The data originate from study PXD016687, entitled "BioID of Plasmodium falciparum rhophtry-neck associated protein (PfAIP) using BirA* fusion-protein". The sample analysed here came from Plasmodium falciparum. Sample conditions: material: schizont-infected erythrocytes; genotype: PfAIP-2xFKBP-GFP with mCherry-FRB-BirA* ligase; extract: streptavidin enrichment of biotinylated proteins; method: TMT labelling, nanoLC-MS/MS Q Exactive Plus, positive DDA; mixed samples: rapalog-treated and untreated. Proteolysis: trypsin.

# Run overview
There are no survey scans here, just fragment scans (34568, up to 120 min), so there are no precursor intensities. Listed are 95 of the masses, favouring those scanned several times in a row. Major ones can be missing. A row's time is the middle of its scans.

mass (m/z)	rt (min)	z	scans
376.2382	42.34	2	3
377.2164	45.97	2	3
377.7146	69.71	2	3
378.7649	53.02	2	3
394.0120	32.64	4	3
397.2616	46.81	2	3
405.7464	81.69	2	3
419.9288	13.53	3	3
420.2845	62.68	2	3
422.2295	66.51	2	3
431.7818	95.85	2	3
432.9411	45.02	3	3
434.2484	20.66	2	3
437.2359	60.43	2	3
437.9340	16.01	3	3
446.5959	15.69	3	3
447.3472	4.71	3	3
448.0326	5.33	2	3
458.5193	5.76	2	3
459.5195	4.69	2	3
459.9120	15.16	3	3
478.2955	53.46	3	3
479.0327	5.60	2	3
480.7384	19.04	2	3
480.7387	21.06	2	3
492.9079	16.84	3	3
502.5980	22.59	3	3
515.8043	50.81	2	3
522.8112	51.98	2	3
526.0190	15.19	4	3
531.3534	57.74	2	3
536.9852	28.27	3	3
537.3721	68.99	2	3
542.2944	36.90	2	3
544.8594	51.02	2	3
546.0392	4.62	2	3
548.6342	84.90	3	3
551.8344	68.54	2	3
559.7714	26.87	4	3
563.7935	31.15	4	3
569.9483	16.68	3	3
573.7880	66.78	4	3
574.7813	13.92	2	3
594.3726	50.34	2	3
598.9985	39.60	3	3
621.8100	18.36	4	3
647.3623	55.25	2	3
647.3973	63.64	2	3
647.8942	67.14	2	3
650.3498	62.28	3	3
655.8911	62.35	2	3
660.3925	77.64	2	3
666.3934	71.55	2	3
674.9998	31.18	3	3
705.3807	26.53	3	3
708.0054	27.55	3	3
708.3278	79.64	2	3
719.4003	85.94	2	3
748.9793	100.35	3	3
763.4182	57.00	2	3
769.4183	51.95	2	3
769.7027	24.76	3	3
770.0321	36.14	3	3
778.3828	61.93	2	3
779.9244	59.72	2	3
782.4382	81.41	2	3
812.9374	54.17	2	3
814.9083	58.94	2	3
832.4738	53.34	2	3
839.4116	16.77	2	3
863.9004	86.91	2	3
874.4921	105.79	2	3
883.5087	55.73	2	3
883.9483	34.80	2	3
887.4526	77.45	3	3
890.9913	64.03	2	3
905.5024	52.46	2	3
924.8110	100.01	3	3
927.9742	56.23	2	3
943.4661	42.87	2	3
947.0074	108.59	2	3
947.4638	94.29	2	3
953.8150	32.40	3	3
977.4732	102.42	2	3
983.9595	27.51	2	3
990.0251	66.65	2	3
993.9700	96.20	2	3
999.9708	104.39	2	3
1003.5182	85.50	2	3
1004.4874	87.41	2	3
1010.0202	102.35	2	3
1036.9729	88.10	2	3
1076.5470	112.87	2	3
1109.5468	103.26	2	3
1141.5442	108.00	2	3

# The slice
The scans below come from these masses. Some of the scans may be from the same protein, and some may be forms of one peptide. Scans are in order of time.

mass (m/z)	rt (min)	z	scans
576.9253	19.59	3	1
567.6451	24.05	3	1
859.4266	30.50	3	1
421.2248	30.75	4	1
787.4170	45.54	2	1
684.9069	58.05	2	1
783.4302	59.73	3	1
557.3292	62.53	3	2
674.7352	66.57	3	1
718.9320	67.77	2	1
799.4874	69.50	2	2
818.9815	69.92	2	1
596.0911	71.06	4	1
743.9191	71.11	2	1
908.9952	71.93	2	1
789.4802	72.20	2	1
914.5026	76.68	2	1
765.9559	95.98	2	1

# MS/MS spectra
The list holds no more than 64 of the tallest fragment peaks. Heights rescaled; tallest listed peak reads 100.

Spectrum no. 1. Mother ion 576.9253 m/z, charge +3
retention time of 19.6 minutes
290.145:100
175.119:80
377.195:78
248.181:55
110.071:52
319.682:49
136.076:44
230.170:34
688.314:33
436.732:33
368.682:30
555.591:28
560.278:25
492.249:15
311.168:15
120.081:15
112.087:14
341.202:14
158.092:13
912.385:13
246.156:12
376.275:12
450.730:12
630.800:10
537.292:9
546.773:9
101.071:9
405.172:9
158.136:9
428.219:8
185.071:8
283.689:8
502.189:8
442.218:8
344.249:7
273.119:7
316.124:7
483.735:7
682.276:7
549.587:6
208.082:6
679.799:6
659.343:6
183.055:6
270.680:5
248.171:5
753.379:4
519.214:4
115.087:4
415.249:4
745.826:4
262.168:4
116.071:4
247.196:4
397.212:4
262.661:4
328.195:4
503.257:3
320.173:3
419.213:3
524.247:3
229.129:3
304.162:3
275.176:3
Top candidate: [TMT6plex]-RHDDFM[Oxidation]YNN[Deamidated]DR, probability 99%
Ions assigned: 290.15 [y2+] | 175.12 [y1+] | 377.20 [b4++] | 110.07 [imm H] | 319.68 [b3++] | 136.08 [imm Y] | 230.17 [whole tag] | 368.68 [b4-NH3++] | 555.59 [precursor-CH4SO+++] | 311.17 [b3-NH3++] | 120.08 [imm F] | 112.09 [imm R-NH3] | 158.09 [y1-NH3+] | 912.39 [y7-CH4SO+] | 450.73 [b5++] | 405.17 [y3+] | 502.19 [y4-NH3+] | 442.22 [b5-NH3++] | 273.12 [y2-NH3+] | 682.28 [y5+] | 753.38 [b4+] | 519.21 [y4+] | 262.17 [b2++] | 524.25 [b6++]

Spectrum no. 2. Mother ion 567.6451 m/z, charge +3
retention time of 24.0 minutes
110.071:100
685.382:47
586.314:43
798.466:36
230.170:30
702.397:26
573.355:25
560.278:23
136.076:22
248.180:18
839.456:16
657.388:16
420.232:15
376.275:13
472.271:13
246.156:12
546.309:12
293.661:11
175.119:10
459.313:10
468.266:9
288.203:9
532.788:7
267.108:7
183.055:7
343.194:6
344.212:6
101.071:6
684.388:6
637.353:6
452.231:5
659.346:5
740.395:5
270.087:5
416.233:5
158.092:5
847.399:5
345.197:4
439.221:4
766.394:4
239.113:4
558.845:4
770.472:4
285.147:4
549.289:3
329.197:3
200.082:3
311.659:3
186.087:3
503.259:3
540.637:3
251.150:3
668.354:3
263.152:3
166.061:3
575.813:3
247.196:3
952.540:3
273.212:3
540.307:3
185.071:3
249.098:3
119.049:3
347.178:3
Top candidate: [TMT6plex]-NQNVIHENM[Oxidation]K[TMT6plex], probability 99%
Ions assigned: 110.07 [imm H] | 685.38 [b4+] | 586.31 [b3+] | 798.47 [b5+] | 230.17 [whole tag] | 702.40 [y4-CH4SO+] | 573.36 [y3-CH4SO+] | 839.46 [y5-CH4SO+] | 657.39 [a4+] | 420.23 [y5-CH4SO++] | 376.28 [y1+] | 472.27 [b2+] | 546.31 [precursor-CH4SO+++] | 459.31 [y2-CH4SO+] | 468.27 [b6++] | 532.79 [b7++] | 267.11 [HE internal] | 344.21 [b1+] | 101.07 [imm Q] | 637.35 [y3+] | 452.23 [y5++] | 766.39 [y4+] | 239.11 [HE-CO internal] | 770.47 [a5+] | 251.15 [IH internal] | 668.35 [b4-NH3+] | 952.54 [y6-CH4SO+] | 249.10 [HE-H2O internal]

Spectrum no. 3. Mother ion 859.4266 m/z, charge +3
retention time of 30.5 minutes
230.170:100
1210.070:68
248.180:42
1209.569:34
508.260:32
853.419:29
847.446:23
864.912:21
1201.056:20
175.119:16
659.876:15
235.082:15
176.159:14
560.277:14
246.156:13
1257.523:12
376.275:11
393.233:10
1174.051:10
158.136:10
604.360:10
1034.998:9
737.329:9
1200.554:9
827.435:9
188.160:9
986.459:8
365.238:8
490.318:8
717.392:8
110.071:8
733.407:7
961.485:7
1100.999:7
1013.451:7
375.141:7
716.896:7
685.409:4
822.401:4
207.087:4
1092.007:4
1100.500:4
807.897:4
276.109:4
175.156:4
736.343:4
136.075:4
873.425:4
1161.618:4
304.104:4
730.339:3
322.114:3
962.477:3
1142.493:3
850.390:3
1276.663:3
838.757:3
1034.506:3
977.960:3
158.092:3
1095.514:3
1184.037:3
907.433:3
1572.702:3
Top candidate: [TMT6plex]-YDNNNYEN[Deamidated]K[TMT6plex]NNENNK[TMT6plex] selected as M+1, probability 90%
Ions assigned: 230.17 [whole tag] | 508.26 [b2+] | 853.42 [precursor-NH3+++] | 847.45 [y5+] | 864.91 [b10++] | 659.88 [y7++] | 1257.52 [b8+] | 376.28 [y1+] | 393.23 [b1+] | 604.36 [y3+] | 986.46 [b12++] | 365.24 [a1+] | 490.32 [y2+] | 717.39 [y8++] | 733.41 [y4+] | 961.49 [y6+] | 1101.00 [b14++ 13C] | 1013.45 [b6+] | 1100.50 [b14++] | 807.90 [b9++] | 736.34 [b4+] | 136.08 [imm Y] | 1142.49 [b7+] | 850.39 [b5+] | 1034.51 [y13++]

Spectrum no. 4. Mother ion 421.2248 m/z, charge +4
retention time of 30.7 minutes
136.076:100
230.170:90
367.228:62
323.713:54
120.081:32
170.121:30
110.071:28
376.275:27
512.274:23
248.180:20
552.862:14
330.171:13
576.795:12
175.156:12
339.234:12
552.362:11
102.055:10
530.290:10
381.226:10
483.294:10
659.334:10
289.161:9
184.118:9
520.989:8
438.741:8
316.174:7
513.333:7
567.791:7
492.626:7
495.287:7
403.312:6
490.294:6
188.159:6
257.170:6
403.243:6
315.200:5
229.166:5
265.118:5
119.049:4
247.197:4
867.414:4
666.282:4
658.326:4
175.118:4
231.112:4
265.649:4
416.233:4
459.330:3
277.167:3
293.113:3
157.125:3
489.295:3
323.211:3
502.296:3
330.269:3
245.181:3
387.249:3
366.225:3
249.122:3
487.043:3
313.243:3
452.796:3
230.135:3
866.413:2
Top candidate: [TMT6plex]-HYEFDDNRK[TMT6plex], probability 99%
Ions assigned: 136.08 [imm Y] | 230.17 [whole tag] | 367.23 [b1+] | 323.71 [y3++] | 120.08 [imm F] | 110.07 [imm H] | 376.28 [y1+] | 512.27 [y6++] | 330.17 [b3++] | 576.80 [y7++] | 339.23 [a1+] | 102.06 [imm E] | 530.29 [b2+] | 381.23 [y4++] | 659.33 [b3+] | 184.12 [b1++] | 438.74 [y5++] | 567.79 [y7-H2O++] | 315.20 [y3-NH3++] | 265.12 [YE-CO internal] | 658.33 [y8++] | 265.65 [b2++] | 293.11 [YE internal] | 502.30 [a2+]

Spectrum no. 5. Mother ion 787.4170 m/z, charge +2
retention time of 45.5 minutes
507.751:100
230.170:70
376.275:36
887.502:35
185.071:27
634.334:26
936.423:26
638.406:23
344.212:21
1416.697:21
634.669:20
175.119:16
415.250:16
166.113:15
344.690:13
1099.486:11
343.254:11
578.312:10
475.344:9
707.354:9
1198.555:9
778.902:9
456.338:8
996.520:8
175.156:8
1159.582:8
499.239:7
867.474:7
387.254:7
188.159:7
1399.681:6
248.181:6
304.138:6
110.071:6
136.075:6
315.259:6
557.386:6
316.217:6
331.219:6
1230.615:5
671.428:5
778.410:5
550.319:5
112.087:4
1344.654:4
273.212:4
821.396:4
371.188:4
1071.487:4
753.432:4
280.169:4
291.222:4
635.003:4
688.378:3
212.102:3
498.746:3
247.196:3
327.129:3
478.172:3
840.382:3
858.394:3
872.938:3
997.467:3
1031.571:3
Top candidate: [TMT6plex]-NAYENDYVK[TMT6plex], probability 99%
Ions assigned: 230.17 [whole tag] | 376.28 [y1+] | 936.42 [b6+] | 638.41 [y3+] | 344.21 [b1+] | 415.25 [b2+] | 1099.49 [b7+] | 578.31 [b3+] | 475.34 [y2+] | 707.35 [b4+] | 1198.56 [b8+] | 778.90 [precursor-NH3++] | 996.52 [y6+] | 1159.58 [y7+] | 867.47 [y5+] | 387.25 [a2+] | 136.08 [imm Y] | 316.22 [a1+] | 1230.62 [y8+] | 778.41 [precursor-H2O++] | 550.32 [a3+] | 821.40 [b5+] | 1071.49 [a7+] | 753.43 [y4+]

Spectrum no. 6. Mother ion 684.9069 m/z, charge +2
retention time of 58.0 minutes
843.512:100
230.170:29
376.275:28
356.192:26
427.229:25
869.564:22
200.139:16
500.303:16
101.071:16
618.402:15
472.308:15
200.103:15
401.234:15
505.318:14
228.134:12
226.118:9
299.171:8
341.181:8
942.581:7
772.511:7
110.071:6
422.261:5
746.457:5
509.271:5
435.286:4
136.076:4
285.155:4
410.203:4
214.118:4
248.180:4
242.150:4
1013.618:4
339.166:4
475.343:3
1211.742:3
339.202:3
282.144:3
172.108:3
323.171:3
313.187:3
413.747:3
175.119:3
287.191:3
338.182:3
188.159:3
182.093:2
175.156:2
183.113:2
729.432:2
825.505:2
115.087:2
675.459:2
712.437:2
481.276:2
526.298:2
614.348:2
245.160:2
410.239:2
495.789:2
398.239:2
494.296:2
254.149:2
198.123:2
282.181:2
Top candidate: NLQAVPQIEK[TMT6plex], probability 99%
Ions assigned: 843.51 [y5+] | 230.17 [whole tag] | 376.28 [y1+] | 356.19 [b3+] | 427.23 [b4+] | 200.14 [a2+] | 101.07 [imm Q] | 618.40 [y3+] | 200.10 [QA internal] | 505.32 [y2+] | 228.13 [b2+] | 226.12 [PQ internal] | 299.17 [QAV internal] | 942.58 [y6+] | 422.26 [y5++] | 746.46 [y4+] | 509.27 [b5-NH3+] | 410.20 [b4-NH3+] | 242.15 [LQ internal] | 1013.62 [y7+] | 339.17 [b3-NH3+] | 339.20 [PQI internal] | 172.11 [QA-CO internal] | 313.19 [LQA internal] | 413.75 [y5-NH3++] | 338.18 [b3-H2O+] | 729.43 [y4-NH3+] | 825.51 [y5-H2O+] | 526.30 [b5+] | 198.12 [PQ-CO internal]

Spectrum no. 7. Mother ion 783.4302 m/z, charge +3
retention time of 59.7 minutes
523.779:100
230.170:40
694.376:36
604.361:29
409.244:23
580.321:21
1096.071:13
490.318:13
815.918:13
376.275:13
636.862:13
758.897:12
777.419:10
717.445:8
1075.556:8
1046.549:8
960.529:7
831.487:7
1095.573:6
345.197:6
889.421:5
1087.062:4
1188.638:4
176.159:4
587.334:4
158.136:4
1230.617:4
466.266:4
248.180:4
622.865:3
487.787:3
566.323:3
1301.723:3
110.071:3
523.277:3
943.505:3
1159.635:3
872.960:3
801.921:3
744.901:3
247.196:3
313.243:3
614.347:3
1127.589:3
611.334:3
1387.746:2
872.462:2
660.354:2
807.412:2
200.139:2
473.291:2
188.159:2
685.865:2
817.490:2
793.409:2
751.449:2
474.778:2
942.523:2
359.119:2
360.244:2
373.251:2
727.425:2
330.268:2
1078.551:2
Top candidate: [TMT6plex]-DK[TMT6plex]DNDIIDENINNK[TMT6plex] selected as M+1, probability 99%
Ions assigned: 523.78 [b5++] | 230.17 [whole tag] | 694.38 [b8++] | 604.36 [y3+] | 409.24 [b3++] | 580.32 [b6++] | 490.32 [y2+] | 815.92 [b10++] | 376.28 [y1+] | 636.86 [b7++] | 758.90 [b9++] | 777.42 [precursor-NH3+++] | 717.45 [y4+] | 1075.56 [y7+] | 1046.55 [b5+] | 960.53 [y6+] | 831.49 [y5+] | 345.20 [b1+] | 1188.64 [y8+] | 587.33 [y3-NH3+] | 466.27 [b4++] | 1301.72 [y9+] | 943.51 [y6-NH3+] | 1159.64 [b6+] | 872.96 [b11++ 13C] | 1387.75 [b8+] | 872.46 [b11++] | 807.41 [b10-NH3++] | 473.29 [y2-NH3+] | 685.87 [b8-NH3++] | 942.52 [y6-H2O+] | 359.12 [DEN internal]

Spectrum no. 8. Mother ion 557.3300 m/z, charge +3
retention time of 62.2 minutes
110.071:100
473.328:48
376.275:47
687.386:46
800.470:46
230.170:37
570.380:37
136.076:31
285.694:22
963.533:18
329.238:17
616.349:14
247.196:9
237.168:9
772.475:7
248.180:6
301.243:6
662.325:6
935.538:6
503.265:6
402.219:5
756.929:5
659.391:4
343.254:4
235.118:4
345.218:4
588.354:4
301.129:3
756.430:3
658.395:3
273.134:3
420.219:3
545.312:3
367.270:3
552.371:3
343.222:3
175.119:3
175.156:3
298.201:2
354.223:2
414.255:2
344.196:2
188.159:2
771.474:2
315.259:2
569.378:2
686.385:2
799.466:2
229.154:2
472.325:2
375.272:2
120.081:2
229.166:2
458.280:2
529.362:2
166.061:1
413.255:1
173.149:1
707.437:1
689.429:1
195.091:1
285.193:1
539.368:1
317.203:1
Top candidate: [TMT6plex]-GDTLALYHPPK[TMT6plex], probability 99%
Ions assigned: 110.07 [imm H] | 473.33 [y2+] | 376.28 [y1+] | 687.39 [b5+] | 800.47 [b6+] | 230.17 [whole tag] | 570.38 [y3+] | 136.08 [imm Y] | 285.69 [y3++] | 963.53 [b7+] | 616.35 [b4+] | 237.17 [y2++] | 772.48 [a6+] | 935.54 [a7+] | 503.27 [b3+] | 402.22 [b2+] | 659.39 [a5+] | 235.12 [HP internal] | 588.35 [a4+] | 301.13 [YH internal] | 273.13 [YH-CO internal] | 552.37 [y3-H2O+] | 354.22 [y4++] | 707.44 [y4+] | 689.43 [y4-H2O+]

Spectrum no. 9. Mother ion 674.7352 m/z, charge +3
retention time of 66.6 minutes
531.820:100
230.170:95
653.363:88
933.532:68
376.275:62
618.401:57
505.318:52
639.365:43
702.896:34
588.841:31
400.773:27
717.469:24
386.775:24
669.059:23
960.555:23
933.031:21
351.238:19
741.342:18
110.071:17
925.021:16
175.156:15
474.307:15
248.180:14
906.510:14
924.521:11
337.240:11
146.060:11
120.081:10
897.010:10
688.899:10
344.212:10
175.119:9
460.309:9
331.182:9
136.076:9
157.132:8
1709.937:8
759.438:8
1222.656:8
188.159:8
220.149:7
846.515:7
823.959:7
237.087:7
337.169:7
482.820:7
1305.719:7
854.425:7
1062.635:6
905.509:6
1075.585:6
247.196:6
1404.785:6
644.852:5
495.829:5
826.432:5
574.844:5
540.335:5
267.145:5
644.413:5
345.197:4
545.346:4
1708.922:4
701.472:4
Top candidate: [TMT6plex]-NK[TMT6plex]VFDNEVIEK[TMT6plex], probability 99%
Ions assigned: 531.82 [b5++] | 230.17 [whole tag] | 653.36 [b7++] | 376.28 [y1+] | 618.40 [y3+] | 505.32 [y2+] | 702.90 [b8++] | 588.84 [b6++] | 400.77 [b3++] | 717.47 [y4+] | 669.06 [precursor-NH3+++] | 960.56 [y6+] | 351.24 [b2++] | 474.31 [b4++] | 120.08 [imm F] | 344.21 [b1+] | 759.44 [b9++] | 1222.66 [y8+] | 846.52 [y5+] | 823.96 [b10++] | 1305.72 [b7+] | 1062.64 [b5+] | 1075.59 [y7+] | 1404.79 [b8+] | 644.85 [b7-NH3++] | 701.47 [b2+]

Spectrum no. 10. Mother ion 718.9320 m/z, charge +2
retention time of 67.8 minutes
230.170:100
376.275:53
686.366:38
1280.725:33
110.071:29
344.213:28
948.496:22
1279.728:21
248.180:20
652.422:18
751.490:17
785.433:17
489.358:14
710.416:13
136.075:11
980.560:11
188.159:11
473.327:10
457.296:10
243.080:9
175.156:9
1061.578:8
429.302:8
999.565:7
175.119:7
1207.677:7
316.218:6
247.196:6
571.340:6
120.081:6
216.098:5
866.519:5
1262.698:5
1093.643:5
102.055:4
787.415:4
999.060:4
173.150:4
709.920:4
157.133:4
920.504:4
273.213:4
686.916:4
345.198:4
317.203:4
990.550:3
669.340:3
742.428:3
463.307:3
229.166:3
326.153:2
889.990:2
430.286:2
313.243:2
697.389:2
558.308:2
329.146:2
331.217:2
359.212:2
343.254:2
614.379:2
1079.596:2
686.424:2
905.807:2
Top candidate: [TMT6plex]-NINDVYIK[TMT6plex], probability 99%
Ions assigned: 230.17 [whole tag] | 376.28 [y1+] | 686.37 [b4+] | 344.21 [b1+] | 948.50 [b6+] | 652.42 [y3+] | 751.49 [y4+] | 785.43 [b5+] | 489.36 [y2+] | 710.42 [precursor-NH3++] | 136.08 [imm Y] | 980.56 [y6+] | 457.30 [b2+] | 1061.58 [b7+] | 429.30 [a2+] | 316.22 [a1+] | 571.34 [b3+] | 866.52 [y5+] | 1093.64 [y7+] | 709.92 [precursor-H2O++] | 920.50 [a6+] | 669.34 [b4-NH3+] | 329.15 [NDV internal]

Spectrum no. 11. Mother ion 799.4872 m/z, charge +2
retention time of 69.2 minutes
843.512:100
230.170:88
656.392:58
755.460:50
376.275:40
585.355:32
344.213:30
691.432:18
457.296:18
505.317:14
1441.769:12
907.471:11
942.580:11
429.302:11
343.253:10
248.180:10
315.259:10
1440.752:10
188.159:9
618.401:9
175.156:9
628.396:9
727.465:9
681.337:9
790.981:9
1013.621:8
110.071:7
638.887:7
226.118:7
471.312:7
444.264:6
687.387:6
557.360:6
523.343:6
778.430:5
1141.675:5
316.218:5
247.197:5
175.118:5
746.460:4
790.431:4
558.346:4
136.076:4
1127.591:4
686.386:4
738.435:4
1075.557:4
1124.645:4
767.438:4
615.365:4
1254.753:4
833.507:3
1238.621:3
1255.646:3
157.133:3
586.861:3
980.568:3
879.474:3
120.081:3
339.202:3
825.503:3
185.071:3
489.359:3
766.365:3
Against scan 6, this peptide measures about 229.16 Da heavier. Shared peaks include that scan's y1+, y2+, y3+, y4+, y5+, y6+ and y7+. Shifted by that mass: scan 6's b2+ to 457.30, b3+ to 585.36, b4+ to 656.39, b5+ to 755.46.
Top candidate: [TMT6plex]-NLQAVPQIEK[TMT6plex], probability 99%
Ions assigned: 843.51 [y5+] | 230.17 [whole tag] | 656.39 [b4+] | 755.46 [b5+] | 376.28 [y1+] | 585.36 [b3+] | 344.21 [b1+] | 457.30 [b2+] | 505.32 [y2+] | 942.58 [y6+] | 429.30 [a2+] | 618.40 [y3+] | 628.40 [a4+] | 727.47 [a5+] | 1013.62 [y7+] | 226.12 [PQ internal] | 557.36 [a3+] | 1141.68 [y8+] | 316.22 [a1+] | 746.46 [y4+] | 738.44 [b5-NH3+] | 1124.65 [y8-NH3+] | 1254.75 [y9+] | 980.57 [b7+] | 339.20 [PQI internal] | 825.50 [y5-H2O+]

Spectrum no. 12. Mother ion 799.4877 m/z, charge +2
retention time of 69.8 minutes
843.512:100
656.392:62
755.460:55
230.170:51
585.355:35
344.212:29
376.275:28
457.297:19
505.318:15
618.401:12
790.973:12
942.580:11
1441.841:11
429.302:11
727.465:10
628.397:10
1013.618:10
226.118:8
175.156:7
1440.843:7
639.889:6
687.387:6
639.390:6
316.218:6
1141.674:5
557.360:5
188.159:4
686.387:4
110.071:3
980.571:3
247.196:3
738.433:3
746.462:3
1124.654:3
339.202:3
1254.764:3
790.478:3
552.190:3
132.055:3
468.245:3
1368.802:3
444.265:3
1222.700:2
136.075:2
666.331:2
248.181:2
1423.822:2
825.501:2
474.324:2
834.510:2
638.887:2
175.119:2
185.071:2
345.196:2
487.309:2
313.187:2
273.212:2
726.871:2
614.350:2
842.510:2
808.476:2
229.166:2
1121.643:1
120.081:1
The same precursor as scan 11. The peaks in common include that scan's y2+, y3+, y4+, y5+, y6+, y7+, y8+ and y9+.
Top candidate: [TMT6plex]-NLQAVPQIEK[TMT6plex], probability 99%
Ions assigned: 843.51 [y5+] | 656.39 [b4+] | 755.46 [b5+] | 230.17 [whole tag] | 585.36 [b3+] | 344.21 [b1+] | 376.28 [y1+] | 457.30 [b2+] | 505.32 [y2+] | 618.40 [y3+] | 790.97 [precursor-NH3++] | 942.58 [y6+] | 429.30 [a2+] | 727.47 [a5+] | 628.40 [a4+] | 1013.62 [y7+] | 226.12 [PQ internal] | 316.22 [a1+] | 1141.67 [y8+] | 557.36 [a3+] | 980.57 [b7+] | 738.43 [b5-NH3+] | 746.46 [y4+] | 1124.65 [y8-NH3+] | 339.20 [PQI internal] | 1254.76 [y9+] | 790.48 [precursor-H2O++] | 468.25 [PQIE internal] | 1222.70 [b9+] | 825.50 [y5-H2O+] | 487.31 [y2-H2O+] | 313.19 [LQA internal]

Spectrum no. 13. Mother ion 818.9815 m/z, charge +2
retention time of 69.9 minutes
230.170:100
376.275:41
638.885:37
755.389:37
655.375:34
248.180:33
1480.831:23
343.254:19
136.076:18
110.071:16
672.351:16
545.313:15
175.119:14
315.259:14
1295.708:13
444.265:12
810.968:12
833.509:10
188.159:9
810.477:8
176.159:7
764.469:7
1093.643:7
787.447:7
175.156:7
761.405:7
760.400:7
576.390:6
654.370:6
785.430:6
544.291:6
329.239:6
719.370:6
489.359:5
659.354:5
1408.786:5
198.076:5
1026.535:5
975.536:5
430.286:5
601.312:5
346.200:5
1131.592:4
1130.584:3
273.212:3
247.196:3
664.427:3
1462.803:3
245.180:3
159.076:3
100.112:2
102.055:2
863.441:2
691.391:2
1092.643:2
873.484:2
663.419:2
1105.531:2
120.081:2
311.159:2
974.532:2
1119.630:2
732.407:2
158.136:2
Top candidate: [TMT6plex]-ISDNTITSSIK[TMT6plex], probability 99%
Ions assigned: 230.17 [whole tag] | 376.28 [y1+] | 343.25 [b1+] | 545.31 [b3+] | 315.26 [a1+] | 764.47 [y5+] | 760.40 [b5+] | 576.39 [y3+] | 489.36 [y2+] | 659.35 [b4+] | 430.29 [b2+] | 1131.59 [b9-H2O+ 13C] | 1130.58 [b9-H2O+] | 1092.64 [y8+] | 873.48 [b6+] | 663.42 [y4+] | 974.53 [b7+] | 732.41 [a5+]

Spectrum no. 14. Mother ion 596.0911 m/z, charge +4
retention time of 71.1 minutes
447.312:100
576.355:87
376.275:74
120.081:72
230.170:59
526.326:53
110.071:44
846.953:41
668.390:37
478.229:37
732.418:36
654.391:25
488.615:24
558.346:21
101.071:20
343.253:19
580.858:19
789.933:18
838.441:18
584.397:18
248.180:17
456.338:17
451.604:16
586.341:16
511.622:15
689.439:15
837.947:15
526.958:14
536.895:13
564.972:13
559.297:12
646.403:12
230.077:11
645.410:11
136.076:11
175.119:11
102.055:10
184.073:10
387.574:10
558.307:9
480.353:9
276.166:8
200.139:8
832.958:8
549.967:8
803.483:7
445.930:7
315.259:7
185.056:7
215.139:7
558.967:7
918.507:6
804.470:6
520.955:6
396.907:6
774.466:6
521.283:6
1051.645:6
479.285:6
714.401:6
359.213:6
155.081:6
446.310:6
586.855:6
Top candidate: [TMT6plex]-LLQPVRDHFQN[Deamidated]NIEAK[TMT6plex], probability 90%; alternatively [TMT6plex]-LLQPVRDHFQNN[Deamidated]IEAK[TMT6plex], probability 5%
The site of the modification is ambiguous.
Ions assigned (top candidate): 447.31 [y2+] | 576.36 [y3+] | 376.28 [y1+] | 120.08 [imm F] | 230.17 [whole tag] | 526.33 [b7++] | 110.07 [imm H] | 846.95 [b12++] | 668.39 [b9++] | 732.42 [b10++] | 488.62 [b10+++] | 558.35 [y3-H2O+] | 101.07 [imm Q] | 343.25 [b1+] | 789.93 [b11++] | 838.44 [b12-NH3++] | 584.40 [b3+] | 456.34 [b2+] | 586.34 [b8-NH3++] | 689.44 [y4+] | 837.95 [b12-H2O++] | 526.96 [b11+++] | 564.97 [b12+++] | 230.08 [N[Deamidated]N internal] | 102.06 [imm E] | 803.48 [y5+] | 445.93 [b9+++] | 315.26 [a1+] | 918.51 [y6+] | 396.91 [b8+++] | 1051.65 [b7+]

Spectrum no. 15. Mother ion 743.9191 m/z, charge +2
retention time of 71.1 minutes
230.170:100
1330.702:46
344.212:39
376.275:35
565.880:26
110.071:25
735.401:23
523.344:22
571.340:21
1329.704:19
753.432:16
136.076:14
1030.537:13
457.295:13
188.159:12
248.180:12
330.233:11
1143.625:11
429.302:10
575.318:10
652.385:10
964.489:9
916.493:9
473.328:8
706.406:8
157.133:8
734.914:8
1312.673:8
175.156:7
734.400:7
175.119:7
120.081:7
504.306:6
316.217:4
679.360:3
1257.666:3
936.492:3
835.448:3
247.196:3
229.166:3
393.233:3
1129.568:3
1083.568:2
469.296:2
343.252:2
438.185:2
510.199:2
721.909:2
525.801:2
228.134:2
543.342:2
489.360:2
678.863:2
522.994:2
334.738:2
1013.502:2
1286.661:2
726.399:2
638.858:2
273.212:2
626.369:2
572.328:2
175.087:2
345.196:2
Top candidate: [TMT6plex]-NINYTEFK[TMT6plex], probability 99%
Ions assigned: 230.17 [whole tag] | 344.21 [b1+] | 376.28 [y1+] | 735.40 [precursor-NH3++] | 523.34 [y2+] | 571.34 [b3+] | 753.43 [y4+] | 136.08 [imm Y] | 1030.54 [y6+] | 457.30 [b2+] | 1143.63 [y7+] | 429.30 [a2+] | 652.39 [y3+] | 964.49 [b6+] | 916.49 [y5+] | 706.41 [a4+] | 734.91 [precursor-H2O++] | 734.40 [b4+] | 120.08 [imm F] | 316.22 [a1+] | 936.49 [a6+] | 835.45 [b5+] | 228.13 [IN internal] | 543.34 [a3+] | 1013.50 [y6-NH3+]

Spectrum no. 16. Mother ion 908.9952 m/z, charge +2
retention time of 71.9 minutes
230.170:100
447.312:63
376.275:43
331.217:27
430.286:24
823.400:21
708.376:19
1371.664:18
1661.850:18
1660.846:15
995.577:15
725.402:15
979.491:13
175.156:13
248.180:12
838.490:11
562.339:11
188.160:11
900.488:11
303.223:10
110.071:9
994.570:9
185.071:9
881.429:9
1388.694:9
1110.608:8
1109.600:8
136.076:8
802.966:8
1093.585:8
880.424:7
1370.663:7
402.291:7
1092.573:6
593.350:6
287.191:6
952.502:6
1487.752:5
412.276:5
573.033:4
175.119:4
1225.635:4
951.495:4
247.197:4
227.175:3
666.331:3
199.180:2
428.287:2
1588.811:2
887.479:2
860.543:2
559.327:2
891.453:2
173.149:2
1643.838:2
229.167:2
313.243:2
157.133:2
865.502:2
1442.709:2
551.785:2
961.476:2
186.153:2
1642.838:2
Top candidate: [TMT6plex]-TVYDDGVIYDAK[TMT6plex], probability 99%
Ions assigned: 230.17 [whole tag] | 447.31 [y2+] | 376.28 [y1+] | 331.22 [b1+] | 430.29 [b2+] | 823.40 [b5+] | 708.38 [b4+] | 725.40 [y4+] | 979.49 [b7+] | 838.49 [y5+] | 562.34 [y3+] | 303.22 [a1+] | 994.57 [y7+] | 1110.61 [y8+ 13C] | 1109.60 [y8+] | 136.08 [imm Y] | 1093.59 [b8+ 13C] | 880.42 [b6+] | 1370.66 [b10+] | 402.29 [a2+] | 1092.57 [b8+] | 593.35 [b3+] | 412.28 [b2-H2O+] | 951.50 [a7+] | 961.48 [b7-H2O+]

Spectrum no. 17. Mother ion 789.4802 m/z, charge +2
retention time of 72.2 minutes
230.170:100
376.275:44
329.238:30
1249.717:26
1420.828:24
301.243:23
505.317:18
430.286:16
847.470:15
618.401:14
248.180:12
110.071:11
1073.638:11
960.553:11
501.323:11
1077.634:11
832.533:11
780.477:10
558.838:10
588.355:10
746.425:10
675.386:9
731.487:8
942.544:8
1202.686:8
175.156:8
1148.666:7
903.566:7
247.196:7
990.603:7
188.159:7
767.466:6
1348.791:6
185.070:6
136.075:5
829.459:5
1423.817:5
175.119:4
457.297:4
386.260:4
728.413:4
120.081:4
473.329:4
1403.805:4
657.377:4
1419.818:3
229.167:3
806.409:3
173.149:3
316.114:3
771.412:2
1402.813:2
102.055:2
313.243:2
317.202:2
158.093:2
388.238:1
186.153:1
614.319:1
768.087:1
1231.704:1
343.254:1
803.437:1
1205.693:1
Top candidate: [TMT6plex]-VTASSATLLQ[Deamidated]K[TMT6plex], probability 99%
Ions assigned: 230.17 [whole tag] | 376.28 [y1+] | 329.24 [b1+] | 1249.72 [y10+] | 301.24 [a1+] | 505.32 [y2+] | 430.29 [b2+] | 847.47 [b7+] | 618.40 [y3+] | 1073.64 [b9+] | 960.55 [b8+] | 501.32 [b3+] | 1077.63 [y8+] | 832.53 [y5+] | 780.48 [precursor-H2O++] | 588.36 [b4+] | 746.43 [b6+] | 675.39 [b5+] | 731.49 [y4+] | 942.54 [b8-H2O+] | 1202.69 [b10+] | 1148.67 [y9+] | 903.57 [y6+] | 990.60 [y7+] | 829.46 [b7-H2O+] | 728.41 [b6-H2O+] | 473.33 [a3+] | 657.38 [b5-H2O+] | 1231.70 [y10-H2O+]

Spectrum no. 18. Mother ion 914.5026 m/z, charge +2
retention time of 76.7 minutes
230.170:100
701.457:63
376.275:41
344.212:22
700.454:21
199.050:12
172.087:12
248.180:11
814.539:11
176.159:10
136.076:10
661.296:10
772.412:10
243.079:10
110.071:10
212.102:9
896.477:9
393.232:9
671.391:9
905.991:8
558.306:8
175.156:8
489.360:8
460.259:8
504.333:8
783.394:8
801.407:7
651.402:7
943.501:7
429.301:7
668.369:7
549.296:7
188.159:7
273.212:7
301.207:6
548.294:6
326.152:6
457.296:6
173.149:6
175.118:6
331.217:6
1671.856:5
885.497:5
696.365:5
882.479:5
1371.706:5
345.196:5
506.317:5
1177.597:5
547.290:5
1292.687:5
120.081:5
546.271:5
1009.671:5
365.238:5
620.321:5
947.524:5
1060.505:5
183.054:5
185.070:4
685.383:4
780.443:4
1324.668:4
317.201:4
Top candidate: [TMT6plex]-NINNSIYEFQK[TMT6plex], probability 99%
Ions assigned: 230.17 [whole tag] | 376.28 [y1+] | 344.21 [b1+] | 136.08 [imm Y] | 772.41 [b5+] | 905.99 [precursor-NH3++] | 504.33 [y2+] | 651.40 [y3+] | 943.50 [y5+] | 429.30 [a2+] | 457.30 [b2+] | 885.50 [b6+] | 1371.71 [y9+] | 1177.60 [b8+] | 120.08 [imm F] | 685.38 [b4+] | 780.44 [y4+] | 1324.67 [b9+]

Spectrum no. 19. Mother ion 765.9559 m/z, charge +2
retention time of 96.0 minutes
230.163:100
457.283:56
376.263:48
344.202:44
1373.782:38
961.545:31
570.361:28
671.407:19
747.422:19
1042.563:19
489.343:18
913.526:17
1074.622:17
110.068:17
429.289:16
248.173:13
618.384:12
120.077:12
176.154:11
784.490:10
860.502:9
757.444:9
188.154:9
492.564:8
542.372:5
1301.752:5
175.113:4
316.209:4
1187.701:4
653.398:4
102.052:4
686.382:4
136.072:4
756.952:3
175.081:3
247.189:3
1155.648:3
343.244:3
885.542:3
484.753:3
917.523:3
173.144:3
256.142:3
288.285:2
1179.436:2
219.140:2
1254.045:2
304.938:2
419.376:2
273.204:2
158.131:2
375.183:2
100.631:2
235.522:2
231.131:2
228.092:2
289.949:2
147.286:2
Top candidate: no reliable match

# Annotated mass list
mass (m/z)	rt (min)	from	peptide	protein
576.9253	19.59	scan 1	[TMT6plex]-RHDDFM[Oxidation]YNN[Deamidated]DR	Uncharacterized protein (Q8I445)
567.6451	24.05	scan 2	[TMT6plex]-NQNVIHENM[Oxidation]K[TMT6plex]	Uncharacterized protein (Q8I445)
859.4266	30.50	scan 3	[TMT6plex]-YDNNNYEN[Deamidated]K[TMT6plex]NNENNK[TMT6plex] selected as M+1	Uncharacterized protein (Q8I445)
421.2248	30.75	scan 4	[TMT6plex]-HYEFDDNRK[TMT6plex]	Uncharacterized protein (A0A5K1K8I1)
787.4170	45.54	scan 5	[TMT6plex]-NAYENDYVK[TMT6plex]	Uncharacterized protein (Q8ILQ6)
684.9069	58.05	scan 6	NLQAVPQIEK[TMT6plex]	60S acidic ribosomal protein P0 (Q703U6)
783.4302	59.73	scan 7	[TMT6plex]-DK[TMT6plex]DNDIIDENINNK[TMT6plex] selected as M+1	Uncharacterized protein (Q8I445)
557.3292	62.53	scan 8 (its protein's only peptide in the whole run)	[TMT6plex]-GDTLALYHPPK[TMT6plex]	SEC11 (rests on one peptide)
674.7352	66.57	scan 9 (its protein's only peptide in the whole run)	[TMT6plex]-NK[TMT6plex]VFDNEVIEK[TMT6plex]	INO1 (rests on one peptide)
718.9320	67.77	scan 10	[TMT6plex]-NINDVYIK[TMT6plex]	Uncharacterized protein (A0A5K1K8I1)
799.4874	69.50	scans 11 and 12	[TMT6plex]-NLQAVPQIEK[TMT6plex]	60S acidic ribosomal protein P0 (Q703U6)
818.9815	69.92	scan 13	[TMT6plex]-ISDNTITSSIK[TMT6plex]	Uncharacterized protein (Q8ILQ6)
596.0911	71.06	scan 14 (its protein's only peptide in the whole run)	[TMT6plex]-LLQPVRDHFQN[Deamidated]NIEAK[TMT6plex] (site uncertain)	tyrosine--tRNA ligase (Q8IAR7) (rests on one peptide)
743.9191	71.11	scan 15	[TMT6plex]-NINYTEFK[TMT6plex]	CCR4-NOT transcription complex subunit 4, putative (Q8I569)
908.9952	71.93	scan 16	[TMT6plex]-TVYDDGVIYDAK[TMT6plex]	60S acidic ribosomal protein P0 (Q703U6)
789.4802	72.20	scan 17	[TMT6plex]-VTASSATLLQ[Deamidated]K[TMT6plex]	60S acidic ribosomal protein P0 (Q703U6)
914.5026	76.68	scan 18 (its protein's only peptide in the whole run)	[TMT6plex]-NINNSIYEFQK[TMT6plex]	Vacuolar protein sorting-associated protein 2, putative (Q8IAZ9) (rests on one peptide)
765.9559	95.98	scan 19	no label	-

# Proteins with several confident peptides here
- Scans 1, 2, 3 and 7: 4 peptides of Uncharacterized protein (PF3D7_0505700, Q8I445). These scans cover residues 45-59, 79-92, 141-150 and 727-737 of its 924 residues.
- Scans 4 and 10: 2 peptides of Uncharacterized protein (PF3D7_1326600, A0A5K1K8I1). These scans cover residues 3285-3293 and 4274-4281 of its 4780 residues.
- Scans 5 and 13: 2 peptides of Uncharacterized protein (PF3D7_1419400, Q8ILQ6). These scans cover residues 54-62 and 1619-1629 of its 2201 residues.
- Scans 6, 11, 12, 16 and 17: 3 peptides of 60S acidic ribosomal protein P0 (po, Q703U6). These scans cover residues 68-77, 167-177 and 191-202 of its 308 residues.